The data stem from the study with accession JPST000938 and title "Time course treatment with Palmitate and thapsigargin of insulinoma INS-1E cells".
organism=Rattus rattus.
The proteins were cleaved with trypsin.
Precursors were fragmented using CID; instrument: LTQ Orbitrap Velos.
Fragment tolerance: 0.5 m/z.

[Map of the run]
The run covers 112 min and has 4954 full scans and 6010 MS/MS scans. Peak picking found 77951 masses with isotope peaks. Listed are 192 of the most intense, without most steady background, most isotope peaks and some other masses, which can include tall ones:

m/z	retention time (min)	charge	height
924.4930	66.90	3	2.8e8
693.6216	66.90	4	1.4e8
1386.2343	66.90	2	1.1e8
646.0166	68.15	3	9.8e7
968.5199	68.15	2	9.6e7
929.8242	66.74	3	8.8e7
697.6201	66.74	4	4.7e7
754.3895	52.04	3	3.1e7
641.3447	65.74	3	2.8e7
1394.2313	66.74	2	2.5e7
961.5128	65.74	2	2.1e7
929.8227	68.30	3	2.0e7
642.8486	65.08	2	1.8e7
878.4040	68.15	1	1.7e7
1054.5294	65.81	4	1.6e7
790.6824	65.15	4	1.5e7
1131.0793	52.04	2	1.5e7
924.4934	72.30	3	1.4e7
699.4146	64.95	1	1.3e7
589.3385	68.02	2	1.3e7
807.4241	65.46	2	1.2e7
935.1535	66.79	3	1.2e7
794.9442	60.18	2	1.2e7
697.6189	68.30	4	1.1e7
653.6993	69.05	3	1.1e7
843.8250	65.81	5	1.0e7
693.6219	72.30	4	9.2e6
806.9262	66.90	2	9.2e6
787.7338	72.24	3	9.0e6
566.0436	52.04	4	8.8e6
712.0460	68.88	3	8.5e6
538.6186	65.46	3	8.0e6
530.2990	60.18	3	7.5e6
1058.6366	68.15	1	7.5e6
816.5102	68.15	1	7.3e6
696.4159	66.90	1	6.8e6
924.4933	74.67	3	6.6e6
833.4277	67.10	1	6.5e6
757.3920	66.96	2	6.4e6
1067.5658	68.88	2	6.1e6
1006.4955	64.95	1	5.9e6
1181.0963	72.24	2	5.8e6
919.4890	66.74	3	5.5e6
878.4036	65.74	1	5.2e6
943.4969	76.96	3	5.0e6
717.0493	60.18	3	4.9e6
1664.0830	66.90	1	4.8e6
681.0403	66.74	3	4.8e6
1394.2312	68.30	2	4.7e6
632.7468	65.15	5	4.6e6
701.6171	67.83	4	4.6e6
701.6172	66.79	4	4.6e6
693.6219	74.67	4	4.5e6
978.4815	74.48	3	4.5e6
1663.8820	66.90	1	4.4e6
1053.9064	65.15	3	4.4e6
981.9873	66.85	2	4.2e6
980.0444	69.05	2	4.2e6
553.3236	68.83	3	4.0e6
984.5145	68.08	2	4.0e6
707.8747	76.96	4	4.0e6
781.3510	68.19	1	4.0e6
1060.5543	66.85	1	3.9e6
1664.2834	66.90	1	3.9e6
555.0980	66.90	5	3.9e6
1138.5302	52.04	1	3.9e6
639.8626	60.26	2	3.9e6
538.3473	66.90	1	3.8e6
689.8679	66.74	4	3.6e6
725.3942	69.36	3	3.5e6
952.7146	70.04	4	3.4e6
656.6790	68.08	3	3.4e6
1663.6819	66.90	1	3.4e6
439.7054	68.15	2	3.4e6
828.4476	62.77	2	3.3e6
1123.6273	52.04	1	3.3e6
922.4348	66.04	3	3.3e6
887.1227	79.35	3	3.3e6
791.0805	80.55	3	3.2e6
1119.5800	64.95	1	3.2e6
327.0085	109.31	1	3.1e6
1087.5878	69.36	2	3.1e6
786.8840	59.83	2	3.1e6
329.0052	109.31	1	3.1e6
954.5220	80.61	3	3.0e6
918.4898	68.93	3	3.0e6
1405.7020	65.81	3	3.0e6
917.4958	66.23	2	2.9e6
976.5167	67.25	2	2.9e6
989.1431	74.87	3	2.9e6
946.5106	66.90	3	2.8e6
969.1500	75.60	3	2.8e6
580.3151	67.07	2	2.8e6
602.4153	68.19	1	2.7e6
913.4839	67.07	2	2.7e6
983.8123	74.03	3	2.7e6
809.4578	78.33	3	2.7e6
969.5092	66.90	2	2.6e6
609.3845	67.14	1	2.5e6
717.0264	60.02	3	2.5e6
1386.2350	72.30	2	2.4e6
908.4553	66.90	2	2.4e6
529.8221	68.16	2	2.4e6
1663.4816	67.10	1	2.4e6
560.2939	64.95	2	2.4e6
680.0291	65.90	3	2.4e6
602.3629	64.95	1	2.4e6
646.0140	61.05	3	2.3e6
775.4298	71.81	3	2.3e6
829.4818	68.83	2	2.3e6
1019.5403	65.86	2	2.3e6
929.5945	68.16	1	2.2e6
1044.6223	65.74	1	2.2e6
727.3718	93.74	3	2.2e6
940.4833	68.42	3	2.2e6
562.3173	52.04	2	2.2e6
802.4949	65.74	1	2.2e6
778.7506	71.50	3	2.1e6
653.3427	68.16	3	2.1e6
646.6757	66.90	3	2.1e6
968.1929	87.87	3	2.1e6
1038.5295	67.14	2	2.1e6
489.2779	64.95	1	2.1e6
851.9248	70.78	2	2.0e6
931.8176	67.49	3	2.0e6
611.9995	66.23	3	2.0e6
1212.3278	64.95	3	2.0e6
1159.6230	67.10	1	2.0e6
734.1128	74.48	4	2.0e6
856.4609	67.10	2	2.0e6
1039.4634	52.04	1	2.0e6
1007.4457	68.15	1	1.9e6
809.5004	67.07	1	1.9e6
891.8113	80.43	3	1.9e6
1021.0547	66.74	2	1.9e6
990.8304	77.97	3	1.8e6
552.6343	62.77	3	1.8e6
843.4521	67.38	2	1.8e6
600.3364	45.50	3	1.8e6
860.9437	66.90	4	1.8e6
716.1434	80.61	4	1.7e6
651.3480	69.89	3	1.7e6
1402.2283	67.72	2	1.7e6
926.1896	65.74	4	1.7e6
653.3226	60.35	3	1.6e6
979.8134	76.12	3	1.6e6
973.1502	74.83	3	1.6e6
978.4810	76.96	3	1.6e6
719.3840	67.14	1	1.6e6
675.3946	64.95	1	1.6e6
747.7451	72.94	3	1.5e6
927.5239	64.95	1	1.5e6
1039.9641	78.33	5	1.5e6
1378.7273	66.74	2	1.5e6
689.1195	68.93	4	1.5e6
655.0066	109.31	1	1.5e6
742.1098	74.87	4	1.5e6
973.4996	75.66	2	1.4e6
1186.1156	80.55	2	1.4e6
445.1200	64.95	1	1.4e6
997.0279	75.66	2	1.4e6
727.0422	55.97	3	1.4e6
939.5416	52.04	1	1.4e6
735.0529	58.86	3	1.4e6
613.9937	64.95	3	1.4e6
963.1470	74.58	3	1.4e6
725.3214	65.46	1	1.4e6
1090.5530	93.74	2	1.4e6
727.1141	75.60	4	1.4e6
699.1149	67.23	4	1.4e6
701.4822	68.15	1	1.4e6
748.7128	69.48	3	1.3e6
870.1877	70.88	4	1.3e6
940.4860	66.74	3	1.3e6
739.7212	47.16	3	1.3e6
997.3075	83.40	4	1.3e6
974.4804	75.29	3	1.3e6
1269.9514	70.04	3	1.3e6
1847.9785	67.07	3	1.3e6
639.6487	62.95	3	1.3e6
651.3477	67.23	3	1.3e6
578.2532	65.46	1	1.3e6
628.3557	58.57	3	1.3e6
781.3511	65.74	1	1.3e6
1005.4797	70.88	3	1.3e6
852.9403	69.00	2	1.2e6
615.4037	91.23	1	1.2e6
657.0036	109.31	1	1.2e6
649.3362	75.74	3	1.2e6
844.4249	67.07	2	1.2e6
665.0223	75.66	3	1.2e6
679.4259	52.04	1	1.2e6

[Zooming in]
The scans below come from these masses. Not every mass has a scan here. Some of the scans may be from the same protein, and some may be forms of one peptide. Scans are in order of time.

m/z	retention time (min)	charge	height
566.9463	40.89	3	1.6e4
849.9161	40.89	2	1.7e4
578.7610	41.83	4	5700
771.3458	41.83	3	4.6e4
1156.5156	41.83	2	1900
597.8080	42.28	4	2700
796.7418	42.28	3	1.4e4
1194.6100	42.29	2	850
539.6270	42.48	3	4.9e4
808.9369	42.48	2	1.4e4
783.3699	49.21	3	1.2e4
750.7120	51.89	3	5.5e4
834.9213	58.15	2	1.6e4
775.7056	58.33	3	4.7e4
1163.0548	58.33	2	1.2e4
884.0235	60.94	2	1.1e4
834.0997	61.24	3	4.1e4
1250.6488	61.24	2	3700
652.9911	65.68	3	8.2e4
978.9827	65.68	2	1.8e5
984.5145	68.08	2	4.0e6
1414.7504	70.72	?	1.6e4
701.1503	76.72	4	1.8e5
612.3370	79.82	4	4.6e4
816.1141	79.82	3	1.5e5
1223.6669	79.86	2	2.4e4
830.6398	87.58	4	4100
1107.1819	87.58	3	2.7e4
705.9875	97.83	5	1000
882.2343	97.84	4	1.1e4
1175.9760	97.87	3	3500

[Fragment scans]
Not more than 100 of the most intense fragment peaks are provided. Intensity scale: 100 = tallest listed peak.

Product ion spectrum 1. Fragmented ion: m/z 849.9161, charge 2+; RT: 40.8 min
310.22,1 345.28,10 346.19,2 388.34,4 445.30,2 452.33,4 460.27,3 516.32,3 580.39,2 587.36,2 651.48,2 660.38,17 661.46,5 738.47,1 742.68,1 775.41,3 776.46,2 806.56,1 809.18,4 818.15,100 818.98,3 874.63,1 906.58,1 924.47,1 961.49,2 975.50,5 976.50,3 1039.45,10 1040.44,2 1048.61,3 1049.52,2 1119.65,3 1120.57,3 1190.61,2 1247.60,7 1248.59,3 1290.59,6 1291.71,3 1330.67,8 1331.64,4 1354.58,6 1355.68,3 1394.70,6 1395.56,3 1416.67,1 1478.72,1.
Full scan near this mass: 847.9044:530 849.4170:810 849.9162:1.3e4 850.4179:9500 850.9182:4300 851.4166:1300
Fragment assignments: 345.28 [y3 +GLR], 460.27 [y4 +D], 660.38 [y6 +AE], 775.41 [y7 +D], 388.34 [y7^2], 961.49 [y9 +SV], 1048.61 [y10 +S], 1119.65 [y11 +A], 1247.60 [y13 +GA], 452.33 [b1 +[iTRAQ8plex]-M[Oxidation]], 580.39 [b3 +GA], 651.48 [b4 +A], 1039.45 [b8], 1354.58 [b11 +AED], 661.46 [y6 13C], 776.46 [y7 13C], 1040.44 [b8 13C], 1049.52 [y10 13C], 1120.57 [y11 13C], 1248.59 [y13 13C], 1355.68 [b11 13C]
Interpretation: [iTRAQ8plex]-M[Oxidation]GAASSVDAEDGLR, confident, 99%
From: alpha-1,2-Mannosidase (RGD1561496_predicted, A6ICT0, Rattus norvegicus)

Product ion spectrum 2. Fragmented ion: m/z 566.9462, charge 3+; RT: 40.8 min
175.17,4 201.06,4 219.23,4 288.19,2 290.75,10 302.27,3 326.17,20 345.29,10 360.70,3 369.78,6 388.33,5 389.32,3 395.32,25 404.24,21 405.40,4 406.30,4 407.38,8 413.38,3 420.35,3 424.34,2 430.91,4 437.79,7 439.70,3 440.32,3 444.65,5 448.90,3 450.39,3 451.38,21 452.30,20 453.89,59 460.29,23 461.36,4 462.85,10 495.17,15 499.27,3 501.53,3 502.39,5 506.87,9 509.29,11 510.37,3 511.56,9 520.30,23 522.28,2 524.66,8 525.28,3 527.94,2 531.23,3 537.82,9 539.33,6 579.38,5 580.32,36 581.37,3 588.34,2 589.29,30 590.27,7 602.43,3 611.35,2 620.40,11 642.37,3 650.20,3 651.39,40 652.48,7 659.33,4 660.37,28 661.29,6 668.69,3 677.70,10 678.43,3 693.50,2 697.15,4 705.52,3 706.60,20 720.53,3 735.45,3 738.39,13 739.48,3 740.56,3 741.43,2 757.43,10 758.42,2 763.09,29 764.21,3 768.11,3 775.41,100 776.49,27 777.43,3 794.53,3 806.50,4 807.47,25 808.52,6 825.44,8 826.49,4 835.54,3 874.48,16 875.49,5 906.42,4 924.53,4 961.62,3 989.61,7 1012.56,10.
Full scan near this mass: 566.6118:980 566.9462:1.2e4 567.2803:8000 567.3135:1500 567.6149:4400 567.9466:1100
Same neutral mass as scan 1, at another charge and at about the same time. Shared peaks include scan 1's b3, b4, y3, y4, y6 and y7.
Fragment assignments: 175.17 [y1 +R], 288.19 [y2 +L], 345.29 [y3 +G], 460.29 [y4 +D], 589.29 [y5 +E], 660.37 [y6 +A], 775.41 [y7 +D], 874.48 [y8 +V], 437.79 [y8^2], 509.29 [b2 +[iTRAQ8plex]-M[Oxidation]G], 580.32 [b3 +A], 290.75 [b3^2], 651.39 [b4 +A], 326.17 [b4^2], 738.39 [b5 +S], 825.44 [b6 +S], 924.53 [b7 +V], 462.85 [b7^2], 520.30 [b8^2 +D], 620.40 [b10^2 +AE], 677.70 [b11^2 +D], 706.60 [b12^2 +G], 763.09 [b13^2 +L], 642.37 [y6-H2O], 757.43 [y7-H2O], 807.47 [b6-H2O], 453.89 [b7-H2O^2], 461.36 [y4 13C], 510.37 [b2 13C], 581.37 [b3 13C], 590.27 [y5 13C], 652.48 [b4 13C], 661.29 [y6 13C], 739.48 [b5 13C], 758.42 [y7-H2O 13C], 776.49 [y7 13C], 808.52 [b6-H2O 13C], 826.49 [b6 13C], 875.49 [y8 13C]
Interpretation: [iTRAQ8plex]-M[Oxidation]GAASSVDAEDGLR, confident, 99%
From: alpha-1,2-Mannosidase (RGD1561496_predicted, A6ICT0, Rattus norvegicus)

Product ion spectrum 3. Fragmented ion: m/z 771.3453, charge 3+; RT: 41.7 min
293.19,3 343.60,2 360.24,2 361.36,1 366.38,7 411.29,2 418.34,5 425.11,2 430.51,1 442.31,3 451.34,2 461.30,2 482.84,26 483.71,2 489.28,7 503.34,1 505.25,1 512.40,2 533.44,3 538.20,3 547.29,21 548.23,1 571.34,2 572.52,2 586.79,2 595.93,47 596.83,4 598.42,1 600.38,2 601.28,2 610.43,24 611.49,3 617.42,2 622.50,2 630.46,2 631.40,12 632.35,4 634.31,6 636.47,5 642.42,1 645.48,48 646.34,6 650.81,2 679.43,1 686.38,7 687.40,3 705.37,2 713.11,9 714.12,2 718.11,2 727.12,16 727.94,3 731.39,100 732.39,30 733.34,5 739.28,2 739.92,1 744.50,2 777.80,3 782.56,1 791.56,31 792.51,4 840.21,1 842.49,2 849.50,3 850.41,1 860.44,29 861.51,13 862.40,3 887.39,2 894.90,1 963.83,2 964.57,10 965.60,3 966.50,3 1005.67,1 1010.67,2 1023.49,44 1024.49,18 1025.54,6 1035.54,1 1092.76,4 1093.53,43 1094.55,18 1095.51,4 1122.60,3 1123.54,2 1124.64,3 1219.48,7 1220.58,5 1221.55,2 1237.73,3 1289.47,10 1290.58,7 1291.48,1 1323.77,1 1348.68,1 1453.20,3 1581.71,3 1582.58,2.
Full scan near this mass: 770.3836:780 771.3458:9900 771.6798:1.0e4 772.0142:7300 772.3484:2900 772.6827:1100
Fragment assignments: 418.34 [y3 +NER], 547.29 [y4 +E], 634.31 [y5 +S], 731.39 [y6 +P], 366.38 [y6^2], 860.44 [y7 +E], 1023.49 [y8 +Y], 1122.60 [y9 +V], 1219.48 [y10 +P], 610.43 [y10^2], 1348.68 [y11 +E], 442.31 [b1 +[iTRAQ8plex]-H], 571.34 [b2 +E], 686.38 [b3 +D], 849.50 [b4 +Y], 964.57 [b5 +D], 482.84 [b5^2], 1093.53 [b6 +E], 595.93 [b7^2 +P], 1289.47 [b8 +V], 645.48 [b8^2], 727.12 [b9^2 +Y], 1581.71 [b10 +E], 791.56 [b10^2], 842.49 [y7-H2O], 548.23 [y4 13C], 687.40 [b3 13C], 850.41 [b4 13C], 861.51 [y7 13C], 965.60 [b5 13C], 1024.49 [y8 13C], 1094.55 [b6 13C], 1123.54 [y9 13C], 1220.58 [y10 13C], 1290.58 [b8 13C], 1582.58 [b10 13C]
Interpretation: [iTRAQ8plex]-HEDYDEPVYEPSENER, confident, 99%
From: Aspartate-beta-hydroxylase (Asph, A0ABK0M848, Rattus norvegicus)

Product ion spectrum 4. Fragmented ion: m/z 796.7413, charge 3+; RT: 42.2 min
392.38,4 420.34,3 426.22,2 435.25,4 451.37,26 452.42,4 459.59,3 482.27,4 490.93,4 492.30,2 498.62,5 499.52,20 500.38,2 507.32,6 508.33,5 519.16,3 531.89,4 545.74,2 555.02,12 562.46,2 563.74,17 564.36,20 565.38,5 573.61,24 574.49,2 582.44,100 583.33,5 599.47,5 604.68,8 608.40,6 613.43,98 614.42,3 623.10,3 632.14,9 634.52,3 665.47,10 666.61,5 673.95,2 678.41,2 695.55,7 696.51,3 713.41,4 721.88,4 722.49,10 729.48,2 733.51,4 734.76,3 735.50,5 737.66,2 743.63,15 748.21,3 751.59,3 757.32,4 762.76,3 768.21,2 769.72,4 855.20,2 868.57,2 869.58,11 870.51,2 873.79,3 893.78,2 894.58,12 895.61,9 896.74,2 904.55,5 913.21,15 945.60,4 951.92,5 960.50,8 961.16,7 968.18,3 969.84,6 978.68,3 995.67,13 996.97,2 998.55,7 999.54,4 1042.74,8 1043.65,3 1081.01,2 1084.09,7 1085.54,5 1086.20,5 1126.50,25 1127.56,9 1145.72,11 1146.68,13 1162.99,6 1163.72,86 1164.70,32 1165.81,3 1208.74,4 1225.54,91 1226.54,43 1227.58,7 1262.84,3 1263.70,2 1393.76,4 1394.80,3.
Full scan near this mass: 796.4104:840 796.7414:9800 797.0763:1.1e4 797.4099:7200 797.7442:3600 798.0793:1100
Fragment assignments: 451.37 [y1 +K[iTRAQ8plex]], 564.36 [y2 +I], 665.47 [y3 +T], 894.58 [y5 +ND], 995.67 [y6 +T], 1163.72 [y8 +PA], 582.44 [y8^2], 1262.84 [y9 +V], 632.14 [y9^2], 392.38 [b1 +[iTRAQ8plex]-S], 507.32 [b2 +D], 608.40 [b3 +T], 722.49 [b4 +N], 869.58 [b5 +M[Oxidation]], 998.55 [b6 +E], 1126.50 [b7 +Q], 1225.54 [b8 +V], 613.43 [b8^2], 1393.76 [b10 +PA], 913.21 [b14^2], 1145.72 [y8-H2O], 1146.68 [y8-NH3], 573.61 [y8-H2O^2], 452.42 [y1 13C], 565.38 [y2 13C], 666.61 [y3 13C], 870.51 [b5 13C], 999.54 [b6 13C], 1127.56 [b7 13C], 1164.70 [y8 13C], 1226.54 [b8 13C], 1263.70 [y9 13C], 1394.80 [b10 13C]
Interpretation: [iTRAQ8plex]-SDTNM[Oxidation]EQVPATNDTIK[iTRAQ8plex], confident, 99%
From: Mitogen-activated protein kinase kinase kinase 7 (Map3k7, P0C8E4, Rattus norvegicus)

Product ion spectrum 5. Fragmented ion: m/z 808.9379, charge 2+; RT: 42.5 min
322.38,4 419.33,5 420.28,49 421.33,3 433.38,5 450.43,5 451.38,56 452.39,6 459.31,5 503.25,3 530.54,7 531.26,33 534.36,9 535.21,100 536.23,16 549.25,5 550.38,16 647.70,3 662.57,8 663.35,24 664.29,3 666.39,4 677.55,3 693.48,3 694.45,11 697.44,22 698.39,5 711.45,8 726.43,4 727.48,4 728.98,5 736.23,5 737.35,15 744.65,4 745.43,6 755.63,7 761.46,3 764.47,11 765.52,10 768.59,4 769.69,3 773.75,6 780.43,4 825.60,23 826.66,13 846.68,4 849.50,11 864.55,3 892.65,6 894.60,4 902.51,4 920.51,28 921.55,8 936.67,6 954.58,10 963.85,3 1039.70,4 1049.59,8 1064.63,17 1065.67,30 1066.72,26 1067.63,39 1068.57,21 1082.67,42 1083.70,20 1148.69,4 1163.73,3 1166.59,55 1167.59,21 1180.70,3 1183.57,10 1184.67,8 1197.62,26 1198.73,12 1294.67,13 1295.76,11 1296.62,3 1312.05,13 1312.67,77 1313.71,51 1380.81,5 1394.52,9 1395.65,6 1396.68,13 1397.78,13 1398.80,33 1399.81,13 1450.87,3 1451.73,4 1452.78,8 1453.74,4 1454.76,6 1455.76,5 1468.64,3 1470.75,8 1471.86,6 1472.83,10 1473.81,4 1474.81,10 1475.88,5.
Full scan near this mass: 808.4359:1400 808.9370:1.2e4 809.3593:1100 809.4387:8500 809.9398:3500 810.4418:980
Fragment assignments: 451.38 [y1 +K[iTRAQ8plex]], 550.38 [y2 +V], 697.44 [y3 +F], 768.59 [y4 +A], 825.60 [y5 +G], 954.58 [y6 +E], 1082.67 [y7 +Q], 1197.62 [y8 +D], 420.28 [b1 +[iTRAQ8plex]-D], 535.21 [b2 +D], 663.35 [b3 +Q], 849.50 [b5 +EG], 920.51 [b6 +A], 1067.63 [b7 +F], 1166.59 [b8 +V], 433.38 [y1-H2O], 936.67 [y6-H2O], 1064.63 [y7-H2O], 1065.67 [y7-NH3], 1180.70 [y8-NH3], 902.51 [b6-H2O], 1049.59 [b7-H2O], 421.33 [b1 13C], 452.39 [y1 13C], 536.23 [b2 13C], 664.29 [b3 13C], 698.39 [y3 13C], 826.66 [y5 13C], 921.55 [b6 13C], 1068.57 [b7 13C], 1083.70 [y7 13C], 1167.59 [b8 13C], 1198.73 [y8 13C]
Interpretation: [iTRAQ8plex]-DDQEGAFVK[iTRAQ8plex], confident, 99%
From: Bleomycin hydrolase (Blmh, P70645, Rattus norvegicus)

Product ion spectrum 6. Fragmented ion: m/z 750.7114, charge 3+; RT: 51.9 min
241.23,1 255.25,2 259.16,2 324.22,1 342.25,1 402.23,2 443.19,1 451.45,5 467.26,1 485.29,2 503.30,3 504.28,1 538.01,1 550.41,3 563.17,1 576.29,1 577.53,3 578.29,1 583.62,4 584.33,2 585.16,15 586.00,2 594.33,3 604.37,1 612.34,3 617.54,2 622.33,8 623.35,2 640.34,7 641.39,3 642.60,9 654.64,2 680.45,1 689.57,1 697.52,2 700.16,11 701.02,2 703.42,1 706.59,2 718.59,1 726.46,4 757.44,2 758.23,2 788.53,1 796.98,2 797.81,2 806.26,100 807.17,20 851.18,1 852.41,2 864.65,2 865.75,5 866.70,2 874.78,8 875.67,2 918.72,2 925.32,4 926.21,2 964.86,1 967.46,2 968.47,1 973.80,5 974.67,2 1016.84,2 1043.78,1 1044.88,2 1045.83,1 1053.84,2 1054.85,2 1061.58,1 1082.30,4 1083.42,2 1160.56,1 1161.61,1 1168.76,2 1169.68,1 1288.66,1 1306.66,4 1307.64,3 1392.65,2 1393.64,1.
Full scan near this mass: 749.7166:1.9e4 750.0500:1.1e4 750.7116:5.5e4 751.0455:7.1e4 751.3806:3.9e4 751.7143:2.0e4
Fragment assignments: 451.45 [y1 +K[iTRAQ8plex]], 550.41 [y2 +V], 706.59 [y3 +R], 642.60 [y8^2], 700.16 [y9^2 +D], 806.26 [y11^2 +PD], 874.78 [y12^2 +H], 583.62 [y12^3], 925.32 [y13^2 +T], 503.30 [b4], 640.34 [b5 +H], 865.75 [y12-H2O^2], 622.33 [b5-H2O], 612.34 [a5], 585.16 [y7^2 or b10^2], 504.28 [b4 13C], 623.35 [b5-H2O 13C], 641.39 [b5 13C]
Interpretation: [Acetyl]-TEETHPDDDSYIVRVK[iTRAQ8plex], confident, 99%
From: Sprouty-related, EVH1 domain-containing protein 2 (Spred2, Q3C2P8, Rattus norvegicus)

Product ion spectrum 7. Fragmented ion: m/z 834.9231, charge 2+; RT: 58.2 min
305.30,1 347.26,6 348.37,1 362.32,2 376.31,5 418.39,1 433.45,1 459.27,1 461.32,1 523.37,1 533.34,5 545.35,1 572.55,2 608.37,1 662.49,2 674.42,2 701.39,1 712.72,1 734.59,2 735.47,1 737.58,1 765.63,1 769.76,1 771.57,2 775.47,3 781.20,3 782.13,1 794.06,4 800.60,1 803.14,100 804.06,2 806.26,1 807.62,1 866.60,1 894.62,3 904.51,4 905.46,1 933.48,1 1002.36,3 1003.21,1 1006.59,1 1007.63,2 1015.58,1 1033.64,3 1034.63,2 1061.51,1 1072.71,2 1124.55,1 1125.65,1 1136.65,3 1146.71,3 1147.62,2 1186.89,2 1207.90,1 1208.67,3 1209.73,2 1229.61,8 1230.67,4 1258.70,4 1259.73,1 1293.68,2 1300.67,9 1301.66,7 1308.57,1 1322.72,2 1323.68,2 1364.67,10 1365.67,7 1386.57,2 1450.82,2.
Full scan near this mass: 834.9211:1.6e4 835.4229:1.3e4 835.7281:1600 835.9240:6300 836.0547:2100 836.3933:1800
Fragment assignments: 347.26 [y3 +TAR], 533.34 [y5 +AD], 775.47 [y7 +LE], 904.51 [y8 +E], 1033.64 [y9 +E], 1146.71 [y10 +L], 1293.68 [y11 +M[Oxidation]], 376.31 [b1 +[iTRAQ8plex]-A], 894.62 [b5], 1136.65 [b7 +LE], 1322.72 [b9 +AD], 905.46 [y8 13C], 1034.63 [y9 13C], 1147.62 [y10 13C], 1323.68 [b9 13C]
Interpretation: [iTRAQ8plex]-AM[Oxidation]LEELEADTAR, probable, 90%
From: Tripartite motif-containing 62 (Trim62, A0ABK0L6N7, Rattus norvegicus)

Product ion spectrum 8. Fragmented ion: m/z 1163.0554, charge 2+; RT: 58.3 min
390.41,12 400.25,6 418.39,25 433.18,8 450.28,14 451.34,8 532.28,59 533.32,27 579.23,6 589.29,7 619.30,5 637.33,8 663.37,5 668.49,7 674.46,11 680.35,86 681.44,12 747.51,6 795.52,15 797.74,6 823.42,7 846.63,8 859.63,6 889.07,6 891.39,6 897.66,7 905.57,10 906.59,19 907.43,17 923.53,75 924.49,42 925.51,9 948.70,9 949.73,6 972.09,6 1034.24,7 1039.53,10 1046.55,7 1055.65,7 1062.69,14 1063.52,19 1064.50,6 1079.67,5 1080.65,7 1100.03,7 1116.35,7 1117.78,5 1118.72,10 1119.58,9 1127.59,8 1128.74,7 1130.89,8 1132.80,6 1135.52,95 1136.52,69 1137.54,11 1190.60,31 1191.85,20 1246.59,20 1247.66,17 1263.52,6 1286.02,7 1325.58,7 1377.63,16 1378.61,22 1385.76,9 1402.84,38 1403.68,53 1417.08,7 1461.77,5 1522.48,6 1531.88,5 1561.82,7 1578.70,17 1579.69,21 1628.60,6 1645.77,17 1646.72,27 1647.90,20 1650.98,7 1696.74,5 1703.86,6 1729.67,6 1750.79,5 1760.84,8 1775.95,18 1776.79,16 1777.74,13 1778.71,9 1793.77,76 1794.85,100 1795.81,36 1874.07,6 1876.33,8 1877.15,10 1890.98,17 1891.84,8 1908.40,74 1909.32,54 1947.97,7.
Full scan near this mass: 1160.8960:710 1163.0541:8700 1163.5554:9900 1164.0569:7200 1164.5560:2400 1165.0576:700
Fragment assignments: 450.28 [y4], 579.23 [y5 +E], 680.35 [y6 +T], 795.52 [y7 +D], 923.53 [y8 +Q], 1135.52 [y10 +PD], 1263.52 [y11 +Q], 1377.63 [y12 +N], 1696.74 [y14 +TW[Dioxidation]], 1793.77 [y15 +P], 418.39 [b1 +[iTRAQ8plex]-L], 532.28 [b2 +N], 948.70 [b5 +PTW[Dioxidation]], 1062.69 [b6 +N], 1190.60 [b7 +Q], 1402.84 [b9 +PD], 1645.77 [b11 +QD], 433.18 [y4-NH3], 663.37 [y6-NH3], 1246.59 [y11-NH3], 1578.70 [y13-NH3], 1385.76 [b9-NH3], 390.41 [a1], 533.32 [b2 13C], 681.44 [y6 13C], 924.49 [y8 13C], 949.73 [b5 13C], 1136.52 [y10 13C], 1247.66 [y11-NH3 13C], 1794.85 [y15 13C]
Interpretation: [iTRAQ8plex]-LNPTW[Dioxidation]NQPDQDTEAGFR, probable, 90%
From: MYG1 exonuclease (Myg1, Q641W2, Rattus norvegicus)

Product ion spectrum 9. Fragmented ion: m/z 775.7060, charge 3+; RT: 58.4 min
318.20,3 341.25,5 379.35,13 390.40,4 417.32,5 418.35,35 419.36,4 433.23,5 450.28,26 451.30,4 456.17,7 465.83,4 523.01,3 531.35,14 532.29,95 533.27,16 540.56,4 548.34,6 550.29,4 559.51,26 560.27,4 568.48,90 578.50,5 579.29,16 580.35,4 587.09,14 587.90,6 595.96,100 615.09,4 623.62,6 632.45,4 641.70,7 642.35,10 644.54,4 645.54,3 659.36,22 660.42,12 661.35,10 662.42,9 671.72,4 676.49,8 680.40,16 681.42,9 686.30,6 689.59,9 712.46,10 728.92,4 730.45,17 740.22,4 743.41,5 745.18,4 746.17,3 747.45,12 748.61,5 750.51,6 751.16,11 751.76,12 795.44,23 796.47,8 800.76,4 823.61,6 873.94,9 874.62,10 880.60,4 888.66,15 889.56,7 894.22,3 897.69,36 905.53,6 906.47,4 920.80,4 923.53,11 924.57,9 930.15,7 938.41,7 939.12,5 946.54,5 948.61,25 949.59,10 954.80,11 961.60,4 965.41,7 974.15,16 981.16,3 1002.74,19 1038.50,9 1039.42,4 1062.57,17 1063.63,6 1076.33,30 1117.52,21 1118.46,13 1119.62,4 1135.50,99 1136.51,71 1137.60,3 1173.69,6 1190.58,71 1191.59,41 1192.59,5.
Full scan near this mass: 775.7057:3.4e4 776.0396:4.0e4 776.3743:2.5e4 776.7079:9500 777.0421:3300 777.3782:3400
The same neutral mass as scan 8, at another charge and at about the same time. Recurring here: that scan's b6, b7, y4, y5, y6, y7, y8 and y10.
Fragment assignments: 379.35 [y3 +GFR], 450.28 [y4 +A], 579.29 [y5 +E], 680.40 [y6 +T], 795.44 [y7 +D], 923.53 [y8 +Q], 1038.50 [y9 +D], 1135.50 [y10 +P], 568.48 [y10^2], 632.45 [y11^2 +Q], 689.59 [y12^2 +N], 897.69 [y15^2 +PTW[Dioxidation]], 954.80 [y16^2 +N], 418.35 [b1 +[iTRAQ8plex]-L], 532.29 [b2 +N], 730.45 [b4 +PT], 948.61 [b5 +W[Dioxidation]], 1062.57 [b6 +N], 1190.58 [b7 +Q], 595.96 [b7^2], 873.94 [b12^2], 938.41 [b13^2 +E], 974.15 [b14^2 +A], 1002.74 [b15^2 +G], 1076.33 [b16^2 +F], 433.23 [y4-NH3], 1117.52 [y10-H2O], 712.46 [b4-H2O], 390.40 [a1], 419.36 [b1 13C], 451.30 [y4 13C], 533.27 [b2 13C], 580.35 [y5 13C], 681.42 [y6 13C], 796.47 [y7 13C], 949.59 [b5 13C], 1039.42 [y9 13C], 1063.63 [b6 13C], 1118.46 [y10-H2O 13C], 1136.51 [y10 13C], 1191.59 [b7 13C]
Interpretation: [iTRAQ8plex]-LNPTW[Dioxidation]NQPDQDTEAGFR, probable, 90%
From: MYG1 exonuclease (Myg1, Q641W2, Rattus norvegicus)

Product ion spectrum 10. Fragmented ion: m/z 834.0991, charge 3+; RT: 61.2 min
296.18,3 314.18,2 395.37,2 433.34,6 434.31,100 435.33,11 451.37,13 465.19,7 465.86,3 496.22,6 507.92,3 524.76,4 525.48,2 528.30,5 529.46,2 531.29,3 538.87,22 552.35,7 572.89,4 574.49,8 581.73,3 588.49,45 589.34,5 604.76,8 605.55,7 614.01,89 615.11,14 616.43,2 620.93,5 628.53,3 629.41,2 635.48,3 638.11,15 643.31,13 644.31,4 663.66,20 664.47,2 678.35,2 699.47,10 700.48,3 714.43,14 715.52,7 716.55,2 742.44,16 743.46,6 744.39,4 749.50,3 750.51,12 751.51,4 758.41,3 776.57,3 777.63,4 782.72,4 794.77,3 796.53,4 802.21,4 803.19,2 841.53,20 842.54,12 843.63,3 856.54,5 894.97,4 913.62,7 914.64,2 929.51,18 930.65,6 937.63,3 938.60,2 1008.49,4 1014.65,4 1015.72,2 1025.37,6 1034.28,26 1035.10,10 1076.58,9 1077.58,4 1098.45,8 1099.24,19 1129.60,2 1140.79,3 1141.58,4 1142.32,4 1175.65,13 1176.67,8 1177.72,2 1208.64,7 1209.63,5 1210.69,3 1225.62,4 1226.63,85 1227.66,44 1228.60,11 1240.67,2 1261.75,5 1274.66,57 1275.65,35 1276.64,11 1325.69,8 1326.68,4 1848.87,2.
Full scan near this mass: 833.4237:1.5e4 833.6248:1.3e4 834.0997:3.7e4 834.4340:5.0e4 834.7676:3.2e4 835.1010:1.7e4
Fragment assignments: 451.37 [y1 +K[iTRAQ8plex]], 552.35 [y2 +T], 699.47 [y3 +M[Oxidation]], 913.62 [y5 +VD], 1014.65 [y6 +T], 507.92 [y6^2], 1129.60 [y7 +D], 1226.63 [y8 +P], 614.01 [y8^2], 1325.69 [y9 +V], 663.66 [y9^2], 1034.28 [y16^2], 434.31 [b1 +[iTRAQ8plex]-E], 531.29 [b2 +P], 628.53 [b3 +P], 929.51 [b6 +PGM[Oxidation]], 1076.58 [b7 +F], 538.87 [b7^2], 1175.65 [b8 +V], 588.49 [b8^2], 1274.66 [b9 +V], 638.11 [b9^2], 433.34 [y1-H2O], 796.53 [y4-H2O], 1208.64 [y8-H2O], 435.33 [b1 13C], 700.48 [y3 13C], 914.64 [y5 13C], 930.65 [b6 13C], 1015.72 [y6 13C], 1077.58 [b7 13C], 1176.67 [b8 13C], 1227.66 [y8 13C], 1275.65 [b9 13C], 1326.68 [y9 13C]
Interpretation: [iTRAQ8plex]-EPPPGM[Oxidation]FVVPDTVDM[Oxidation]TK[iTRAQ8plex], confident, 99%
From: Ubiquitin-conjugating enzyme E2 Z (Ube2z, Q3B7D1, Rattus norvegicus)

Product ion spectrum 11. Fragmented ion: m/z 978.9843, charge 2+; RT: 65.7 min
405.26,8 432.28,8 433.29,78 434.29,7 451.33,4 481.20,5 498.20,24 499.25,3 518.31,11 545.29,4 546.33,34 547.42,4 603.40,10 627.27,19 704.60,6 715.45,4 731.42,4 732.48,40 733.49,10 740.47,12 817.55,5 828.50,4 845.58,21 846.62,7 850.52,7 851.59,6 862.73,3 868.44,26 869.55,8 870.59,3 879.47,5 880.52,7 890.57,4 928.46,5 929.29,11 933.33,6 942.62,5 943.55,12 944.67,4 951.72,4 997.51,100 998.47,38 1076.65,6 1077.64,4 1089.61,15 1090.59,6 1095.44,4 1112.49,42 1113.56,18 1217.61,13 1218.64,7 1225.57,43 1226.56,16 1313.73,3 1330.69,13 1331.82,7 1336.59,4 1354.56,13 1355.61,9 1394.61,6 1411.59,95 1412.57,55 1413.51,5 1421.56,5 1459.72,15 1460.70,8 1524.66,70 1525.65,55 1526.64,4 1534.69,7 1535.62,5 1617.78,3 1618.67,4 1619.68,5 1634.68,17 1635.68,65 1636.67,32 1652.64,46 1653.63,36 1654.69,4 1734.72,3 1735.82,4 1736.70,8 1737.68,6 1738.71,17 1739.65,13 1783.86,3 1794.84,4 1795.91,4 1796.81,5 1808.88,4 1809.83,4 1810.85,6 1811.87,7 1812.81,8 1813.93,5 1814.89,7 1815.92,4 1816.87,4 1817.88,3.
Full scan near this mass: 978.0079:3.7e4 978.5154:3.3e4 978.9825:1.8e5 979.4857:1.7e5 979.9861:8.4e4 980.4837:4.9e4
Fragment assignments: 498.20 [y3 +C[Carbamidomethyl]YR], 627.27 [y4 +E], 740.47 [y5 +I], 868.44 [y6 +Q], 997.51 [y7 +E], 1112.49 [y8 +D], 1225.57 [y9 +I], 1354.56 [y10 +E], 1411.59 [y11 +G], 1524.66 [y12 +I], 433.29 [b1 +[iTRAQ8plex]-Q], 546.33 [b2 +I], 603.40 [b3 +G], 732.48 [b4 +E], 845.58 [b5 +I], 1089.61 [b7 +DE], 1217.61 [b8 +Q], 1330.69 [b9 +I], 1459.72 [b10 +E], 1619.68 [b11 +C[Carbamidomethyl]], 481.20 [y3-NH3], 1095.44 [y8-NH3], 1336.59 [y10-H2O], 1394.61 [y11-NH3], 715.45 [b4-NH3], 828.50 [b5-NH3], 942.62 [b6-H2O], 943.55 [b6-NH3], 1313.73 [b9-NH3], 405.26 [a1], 518.31 [a2], 817.55 [a5], 434.29 [b1 13C], 547.42 [b2 13C], 733.49 [b4 13C], 846.62 [b5 13C], 869.55 [y6 13C], 944.67 [b6-NH3 13C], 998.47 [y7 13C], 1090.59 [b7 13C], 1113.56 [y8 13C], 1218.64 [b8 13C], 1226.56 [y9 13C], 1331.82 [b9 13C], 1355.61 [y10 13C], 1412.57 [y11 13C], 1460.70 [b10 13C], 1525.65 [y12 13C]
Interpretation: [iTRAQ8plex]-QIGEIDEQIEC[Carbamidomethyl]YR, confident, 99%
From: Zinc finger protein 830 (Znf830, Q3MHS2, Rattus norvegicus)

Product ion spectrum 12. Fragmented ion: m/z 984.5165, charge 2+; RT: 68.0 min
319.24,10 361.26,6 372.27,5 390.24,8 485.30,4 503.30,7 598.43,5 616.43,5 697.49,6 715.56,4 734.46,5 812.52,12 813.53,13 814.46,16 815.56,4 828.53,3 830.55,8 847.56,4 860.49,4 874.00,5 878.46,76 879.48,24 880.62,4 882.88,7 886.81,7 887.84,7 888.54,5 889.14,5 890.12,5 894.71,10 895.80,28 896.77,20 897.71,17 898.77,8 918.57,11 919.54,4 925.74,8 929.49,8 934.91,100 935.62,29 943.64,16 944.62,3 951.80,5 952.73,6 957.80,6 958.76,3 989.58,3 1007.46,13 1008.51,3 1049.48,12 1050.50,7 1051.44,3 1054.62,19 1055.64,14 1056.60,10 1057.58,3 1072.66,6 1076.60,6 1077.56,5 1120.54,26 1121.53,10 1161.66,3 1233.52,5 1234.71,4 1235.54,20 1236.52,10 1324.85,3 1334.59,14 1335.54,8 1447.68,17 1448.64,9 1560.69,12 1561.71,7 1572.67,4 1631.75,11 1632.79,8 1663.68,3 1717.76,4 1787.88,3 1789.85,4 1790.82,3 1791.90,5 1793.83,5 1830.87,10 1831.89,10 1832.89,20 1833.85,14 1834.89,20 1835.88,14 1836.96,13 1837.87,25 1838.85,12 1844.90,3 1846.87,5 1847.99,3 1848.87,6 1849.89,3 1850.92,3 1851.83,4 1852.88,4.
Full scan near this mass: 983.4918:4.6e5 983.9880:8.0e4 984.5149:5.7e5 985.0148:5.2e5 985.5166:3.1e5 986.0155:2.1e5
Fragment assignments: 390.24 [y3 +SQR], 918.57 [y9], 1793.83 [b16], 372.27 [y3-H2O], 503.30 [b2-NH3], 616.43 [b3-NH3], 888.54 [b6-H2O], 1560.69 [b14-H2O], 878.46 [a6], 919.54 [y9 13C]
Interpretation: [iTRAQ8plex]-SQISADSGVSLASASQR, unlikely, 35%
From: MAP kinase-activating death domain protein (Madd, O08873, Rattus norvegicus), if the peptide is right

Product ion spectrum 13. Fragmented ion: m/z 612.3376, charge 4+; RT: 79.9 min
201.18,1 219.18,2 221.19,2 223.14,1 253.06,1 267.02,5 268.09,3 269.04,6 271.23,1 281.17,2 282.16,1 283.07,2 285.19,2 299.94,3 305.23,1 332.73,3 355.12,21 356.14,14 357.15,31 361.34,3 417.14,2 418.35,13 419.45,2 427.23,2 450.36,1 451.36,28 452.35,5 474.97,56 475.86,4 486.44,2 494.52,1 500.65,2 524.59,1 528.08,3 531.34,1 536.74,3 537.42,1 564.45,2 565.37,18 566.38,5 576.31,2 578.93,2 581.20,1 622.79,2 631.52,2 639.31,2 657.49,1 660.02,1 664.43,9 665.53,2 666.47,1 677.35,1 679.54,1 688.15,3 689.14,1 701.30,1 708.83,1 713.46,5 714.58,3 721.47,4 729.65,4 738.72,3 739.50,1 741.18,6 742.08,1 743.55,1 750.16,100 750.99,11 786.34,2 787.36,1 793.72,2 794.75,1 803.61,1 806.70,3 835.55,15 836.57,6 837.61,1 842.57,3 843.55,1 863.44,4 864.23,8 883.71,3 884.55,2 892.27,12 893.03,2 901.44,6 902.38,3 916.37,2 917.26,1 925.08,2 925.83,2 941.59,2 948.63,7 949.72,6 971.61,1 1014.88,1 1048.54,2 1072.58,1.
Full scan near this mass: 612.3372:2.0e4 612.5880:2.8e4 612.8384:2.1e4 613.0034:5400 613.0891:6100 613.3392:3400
Fragment assignments: 451.36 [y1 +K[iTRAQ8plex]], 713.46 [y3 +DF], 357.15 [y3^2], 842.57 [y4 +E], 750.16 [y10^2], 806.70 [y11^2 +L], 863.44 [y12^2 +N], 892.27 [y13^2 +G], 418.35 [b1 +[iTRAQ8plex]-L], 565.37 [b2 +F], 664.43 [b3 +V], 721.47 [b4 +G], 835.55 [b5 +N], 948.63 [b6 +L], 474.97 [b6^2], 631.52 [b9^2 +PTD], 419.45 [b1 13C], 452.35 [y1 13C], 566.38 [b2 13C], 665.53 [b3 13C], 714.58 [y3 13C], 836.57 [b5 13C], 843.55 [y4 13C]
Interpretation: [iTRAQ8plex]-LFVGNLPTDITEEDFK[iTRAQ8plex], confident, 99%
From: Paraspeckle component 1 (Pspc1, Q4KLH4, Rattus norvegicus)

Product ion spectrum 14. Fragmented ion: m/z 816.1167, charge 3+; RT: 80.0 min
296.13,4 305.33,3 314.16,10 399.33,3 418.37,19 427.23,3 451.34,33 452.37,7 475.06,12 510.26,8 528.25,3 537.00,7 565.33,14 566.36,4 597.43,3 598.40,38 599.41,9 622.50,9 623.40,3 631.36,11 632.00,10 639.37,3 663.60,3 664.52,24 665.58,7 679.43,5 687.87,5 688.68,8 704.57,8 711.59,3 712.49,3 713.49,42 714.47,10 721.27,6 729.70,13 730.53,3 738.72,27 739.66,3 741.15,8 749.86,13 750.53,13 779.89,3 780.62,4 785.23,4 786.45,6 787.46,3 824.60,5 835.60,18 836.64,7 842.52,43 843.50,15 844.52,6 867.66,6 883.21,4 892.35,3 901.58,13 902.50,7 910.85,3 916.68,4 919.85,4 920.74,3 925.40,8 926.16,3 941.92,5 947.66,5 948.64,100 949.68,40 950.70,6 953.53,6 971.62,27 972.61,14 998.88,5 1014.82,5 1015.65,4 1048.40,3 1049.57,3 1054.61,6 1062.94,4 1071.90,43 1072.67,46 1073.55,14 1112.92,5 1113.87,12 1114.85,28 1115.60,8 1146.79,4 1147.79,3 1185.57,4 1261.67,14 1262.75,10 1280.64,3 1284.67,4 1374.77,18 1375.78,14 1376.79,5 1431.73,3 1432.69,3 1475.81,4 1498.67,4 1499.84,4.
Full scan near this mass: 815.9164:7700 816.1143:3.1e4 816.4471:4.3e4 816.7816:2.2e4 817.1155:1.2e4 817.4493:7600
Same neutral mass as scan 13, in a different charge state and at about the same time. Shared peaks include that scan's b5, b6, b6^2, b9^2, y1, y3, y4 and y10^2.
Fragment assignments: 451.34 [y1 +K[iTRAQ8plex]], 598.40 [y2 +F], 713.49 [y3 +D], 842.52 [y4 +E], 971.62 [y5 +E], 1072.67 [y6 +T], 749.86 [y10^2], 418.37 [b1 +[iTRAQ8plex]-L], 565.33 [b2 +F], 664.52 [b3 +V], 835.60 [b5 +GN], 948.64 [b6 +L], 475.06 [b6^2], 1146.79 [b8 +PT], 1261.67 [b9 +D], 631.36 [b9^2], 1374.77 [b10 +I], 1475.81 [b11 +T], 738.72 [b11^2], 867.66 [b13^2 +EE], 925.40 [b14^2 +D], 953.53 [y5-H2O], 1054.61 [y6-H2O], 741.15 [y10-H2O^2], 622.50 [b9-H2O^2], 729.70 [b11-H2O^2], 452.37 [y1 13C], 566.36 [b2 13C], 599.41 [y2 13C], 665.58 [b3 13C], 714.47 [y3 13C], 836.64 [b5 13C], 843.50 [y4 13C], 949.68 [b6 13C], 972.61 [y5 13C], 1073.55 [y6 13C], 1147.79 [b8 13C], 1262.75 [b9 13C], 1375.78 [b10 13C]
Interpretation: [iTRAQ8plex]-LFVGNLPTDITEEDFK[iTRAQ8plex], confident, 99%
From: Paraspeckle component 1 (Pspc1, Q4KLH4, Rattus norvegicus)

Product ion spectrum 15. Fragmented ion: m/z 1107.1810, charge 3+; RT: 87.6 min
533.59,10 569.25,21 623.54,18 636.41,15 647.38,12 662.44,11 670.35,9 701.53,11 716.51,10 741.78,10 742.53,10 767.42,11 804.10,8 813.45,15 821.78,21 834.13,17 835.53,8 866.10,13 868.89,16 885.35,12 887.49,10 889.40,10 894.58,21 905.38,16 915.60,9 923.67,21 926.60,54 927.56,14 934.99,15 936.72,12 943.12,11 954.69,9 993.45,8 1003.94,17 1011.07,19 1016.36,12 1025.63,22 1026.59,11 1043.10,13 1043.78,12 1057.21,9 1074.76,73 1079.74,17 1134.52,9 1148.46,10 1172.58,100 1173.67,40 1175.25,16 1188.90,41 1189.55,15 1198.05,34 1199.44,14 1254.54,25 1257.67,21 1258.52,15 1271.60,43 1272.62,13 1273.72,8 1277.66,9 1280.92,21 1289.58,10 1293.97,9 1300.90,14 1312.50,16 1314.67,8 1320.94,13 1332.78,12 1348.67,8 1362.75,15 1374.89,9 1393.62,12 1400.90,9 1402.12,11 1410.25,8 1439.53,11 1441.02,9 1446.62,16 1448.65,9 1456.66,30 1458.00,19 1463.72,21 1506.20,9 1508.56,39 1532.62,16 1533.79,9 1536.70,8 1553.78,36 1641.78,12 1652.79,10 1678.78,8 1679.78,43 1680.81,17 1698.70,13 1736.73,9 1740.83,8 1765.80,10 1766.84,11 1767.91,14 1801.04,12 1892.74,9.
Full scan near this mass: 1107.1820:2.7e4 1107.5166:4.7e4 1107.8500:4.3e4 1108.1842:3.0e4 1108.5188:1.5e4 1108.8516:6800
Fragment assignments: 569.25 [y4], 813.45 [y6 +DE], 926.60 [y7 +L], 1172.58 [y9 +FV], 1271.60 [y10 +V], 636.41 [y10^2], 1456.66 [y12 +GQ], 1553.78 [y13 +P], 894.58 [y15^2 +FS], 647.38 [b3 +[iTRAQ8plex]-LND], 1257.67 [b8], 1314.67 [b9 +G], 1679.78 [b11 +W[Dioxidation]F], 1074.76 [b16^2], 1198.05 [b18^2 +FV], 1458.00 [b22^2], 1536.70 [y13-NH3], 1188.90 [b18-H2O^2], 927.56 [y7 13C], 1173.67 [y9 13C], 1258.52 [b8 13C], 1272.62 [y10 13C], 1680.81 [b11 13C]
Interpretation: [iTRAQ8plex]-LNDSYSC[Carbamidomethyl]LGW[Dioxidation]FSPGQVFVLDEYC[Carbamidomethyl]AR, probable, 85%
From: Calcium dependent secretion activator (Cadps, A0A8I6B2G7, Rattus norvegicus)

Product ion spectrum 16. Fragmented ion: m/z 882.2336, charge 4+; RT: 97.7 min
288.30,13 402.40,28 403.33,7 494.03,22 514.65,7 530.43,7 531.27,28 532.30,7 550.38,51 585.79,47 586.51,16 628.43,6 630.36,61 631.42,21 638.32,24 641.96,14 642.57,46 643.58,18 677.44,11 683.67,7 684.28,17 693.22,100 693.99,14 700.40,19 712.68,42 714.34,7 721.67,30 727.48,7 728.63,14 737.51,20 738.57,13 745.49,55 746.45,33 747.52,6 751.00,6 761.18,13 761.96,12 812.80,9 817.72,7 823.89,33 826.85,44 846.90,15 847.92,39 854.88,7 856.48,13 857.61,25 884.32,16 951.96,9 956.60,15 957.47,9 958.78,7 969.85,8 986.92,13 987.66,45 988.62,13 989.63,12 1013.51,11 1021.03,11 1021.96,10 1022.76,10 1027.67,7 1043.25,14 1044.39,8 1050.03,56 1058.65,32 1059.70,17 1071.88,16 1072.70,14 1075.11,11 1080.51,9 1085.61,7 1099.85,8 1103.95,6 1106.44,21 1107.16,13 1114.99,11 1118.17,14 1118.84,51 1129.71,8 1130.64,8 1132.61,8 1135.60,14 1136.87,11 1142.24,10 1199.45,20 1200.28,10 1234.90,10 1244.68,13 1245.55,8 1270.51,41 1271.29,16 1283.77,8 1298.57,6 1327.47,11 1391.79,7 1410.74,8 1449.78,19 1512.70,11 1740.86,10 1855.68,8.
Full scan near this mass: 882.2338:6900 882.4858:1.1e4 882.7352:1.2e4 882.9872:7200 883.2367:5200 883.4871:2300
Fragment assignments: 288.30 [y2 +LR], 402.40 [y3 +N], 531.27 [y4 +E], 630.36 [y5 +V], 745.49 [y6 +D], 987.66 [y8 +LE], 1058.65 [y9 +A], 1129.71 [y10 +A], 1244.68 [y11 +D], 1043.25 [y19^2], 1071.88 [y20^2 +G], 1327.47 [y25^2], 677.44 [b3 +[iTRAQ8plex]-TRD], 494.03 [b6^2 +PVL], 1099.85 [b7 +L], 550.38 [b7^2], 585.79 [b8^2 +A], 1283.77 [b9 +L], 642.57 [b9^2], 693.22 [b10^2 +T], 721.67 [b11^2 +G], 826.85 [b13^2 +PL], 956.60 [b15^2 +LM[Oxidation]], 1021.03 [b16^2 +E], 1050.03 [b17^2 +G], 1106.44 [b18^2 +L], 1199.45 [b20^2 +AD], 1234.90 [b21^2 +A], 1270.51 [b22^2 +A], 727.48 [y6-H2O], 1298.57 [y12-NH3], 1410.74 [y13-H2O], 958.78 [a6], 856.48 [y7-H2O or b5-NH3], 403.33 [y3 13C], 532.30 [y4 13C], 631.42 [y5 13C], 746.45 [y6 13C], 988.62 [y8 13C], 1059.70 [y9 13C], 1245.55 [y11 13C]
Interpretation: [iTRAQ8plex]-TRDPVLLALTGPLLM[Oxidation]EGLADAALEDVENLR, confident, 99%
From: Rho guanine nucleotide exchange factor 11 (Arhgef11, F1LQS9, Rattus norvegicus)

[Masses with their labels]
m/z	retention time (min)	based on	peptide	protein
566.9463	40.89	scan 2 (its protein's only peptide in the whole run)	[iTRAQ8plex]-M[Oxidation]GAASSVDAEDGLR	alpha-1,2-Mannosidase (A6ICT0) (rests on one peptide)
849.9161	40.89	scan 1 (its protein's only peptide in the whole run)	[iTRAQ8plex]-M[Oxidation]GAASSVDAEDGLR	alpha-1,2-Mannosidase (A6ICT0) (rests on one peptide)
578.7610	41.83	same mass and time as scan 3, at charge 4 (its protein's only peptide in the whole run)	[iTRAQ8plex]-HEDYDEPVYEPSENER	Asph (rests on one peptide)
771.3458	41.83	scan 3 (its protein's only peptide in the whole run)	[iTRAQ8plex]-HEDYDEPVYEPSENER	Asph (rests on one peptide)
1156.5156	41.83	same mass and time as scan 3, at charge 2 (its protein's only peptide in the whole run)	[iTRAQ8plex]-HEDYDEPVYEPSENER	Asph (rests on one peptide)
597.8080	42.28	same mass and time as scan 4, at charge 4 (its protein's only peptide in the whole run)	[iTRAQ8plex]-SDTNM[Oxidation]EQVPATNDTIK[iTRAQ8plex]	Map3k7 (rests on one peptide)
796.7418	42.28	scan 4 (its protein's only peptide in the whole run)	[iTRAQ8plex]-SDTNM[Oxidation]EQVPATNDTIK[iTRAQ8plex]	Map3k7 (rests on one peptide)
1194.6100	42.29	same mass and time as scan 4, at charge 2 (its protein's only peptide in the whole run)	[iTRAQ8plex]-SDTNM[Oxidation]EQVPATNDTIK[iTRAQ8plex]	Map3k7 (rests on one peptide)
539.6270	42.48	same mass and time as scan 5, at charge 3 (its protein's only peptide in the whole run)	[iTRAQ8plex]-DDQEGAFVK[iTRAQ8plex]	Blmh (rests on one peptide)
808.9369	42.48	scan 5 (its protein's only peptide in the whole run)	[iTRAQ8plex]-DDQEGAFVK[iTRAQ8plex]	Blmh (rests on one peptide)
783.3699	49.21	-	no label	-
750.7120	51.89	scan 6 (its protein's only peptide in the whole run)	[Acetyl]-TEETHPDDDSYIVRVK[iTRAQ8plex]	Spred2 (rests on one peptide)
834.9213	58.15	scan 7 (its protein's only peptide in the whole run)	[iTRAQ8plex]-AM[Oxidation]LEELEADTAR	Trim62 (rests on one peptide)
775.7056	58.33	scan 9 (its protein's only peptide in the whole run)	[iTRAQ8plex]-LNPTW[Dioxidation]NQPDQDTEAGFR	Myg1 (rests on one peptide)
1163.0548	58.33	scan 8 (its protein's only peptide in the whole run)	[iTRAQ8plex]-LNPTW[Dioxidation]NQPDQDTEAGFR	Myg1 (rests on one peptide)
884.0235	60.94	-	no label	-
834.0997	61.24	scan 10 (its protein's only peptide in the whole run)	[iTRAQ8plex]-EPPPGM[Oxidation]FVVPDTVDM[Oxidation]TK[iTRAQ8plex]	Ube2z (rests on one peptide)
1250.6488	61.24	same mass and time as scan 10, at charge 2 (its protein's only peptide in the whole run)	[iTRAQ8plex]-EPPPGM[Oxidation]FVVPDTVDM[Oxidation]TK[iTRAQ8plex]	Ube2z (rests on one peptide)
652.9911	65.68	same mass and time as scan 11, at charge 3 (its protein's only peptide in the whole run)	[iTRAQ8plex]-QIGEIDEQIEC[Carbamidomethyl]YR	Znf830 (rests on one peptide)
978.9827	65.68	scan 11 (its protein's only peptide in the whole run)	[iTRAQ8plex]-QIGEIDEQIEC[Carbamidomethyl]YR	Znf830 (rests on one peptide)
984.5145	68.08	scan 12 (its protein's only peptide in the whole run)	[iTRAQ8plex]-SQISADSGVSLASASQR (only a guess)	Madd, if the peptide is right (rests on one peptide)
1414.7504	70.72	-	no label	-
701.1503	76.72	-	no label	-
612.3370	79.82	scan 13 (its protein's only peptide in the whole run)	[iTRAQ8plex]-LFVGNLPTDITEEDFK[iTRAQ8plex]	Pspc1 (rests on one peptide)
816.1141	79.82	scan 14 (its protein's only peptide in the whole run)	[iTRAQ8plex]-LFVGNLPTDITEEDFK[iTRAQ8plex]	Pspc1 (rests on one peptide)
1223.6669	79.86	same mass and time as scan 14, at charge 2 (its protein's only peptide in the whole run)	[iTRAQ8plex]-LFVGNLPTDITEEDFK[iTRAQ8plex]	Pspc1 (rests on one peptide)
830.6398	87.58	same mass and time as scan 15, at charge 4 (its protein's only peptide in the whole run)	[iTRAQ8plex]-LNDSYSC[Carbamidomethyl]LGW[Dioxidation]FSPGQVFVLDEYC[Carbamidomethyl]AR	Cadps (rests on one peptide)
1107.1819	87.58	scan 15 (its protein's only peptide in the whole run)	[iTRAQ8plex]-LNDSYSC[Carbamidomethyl]LGW[Dioxidation]FSPGQVFVLDEYC[Carbamidomethyl]AR	Cadps (rests on one peptide)
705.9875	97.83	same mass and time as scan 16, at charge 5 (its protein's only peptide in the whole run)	[iTRAQ8plex]-TRDPVLLALTGPLLM[Oxidation]EGLADAALEDVENLR	Arhgef11 (rests on one peptide)
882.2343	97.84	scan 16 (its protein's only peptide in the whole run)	[iTRAQ8plex]-TRDPVLLALTGPLLM[Oxidation]EGLADAALEDVENLR	Arhgef11 (rests on one peptide)
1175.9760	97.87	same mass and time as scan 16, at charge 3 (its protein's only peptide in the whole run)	[iTRAQ8plex]-TRDPVLLALTGPLLM[Oxidation]EGLADAALEDVENLR	Arhgef11 (rests on one peptide)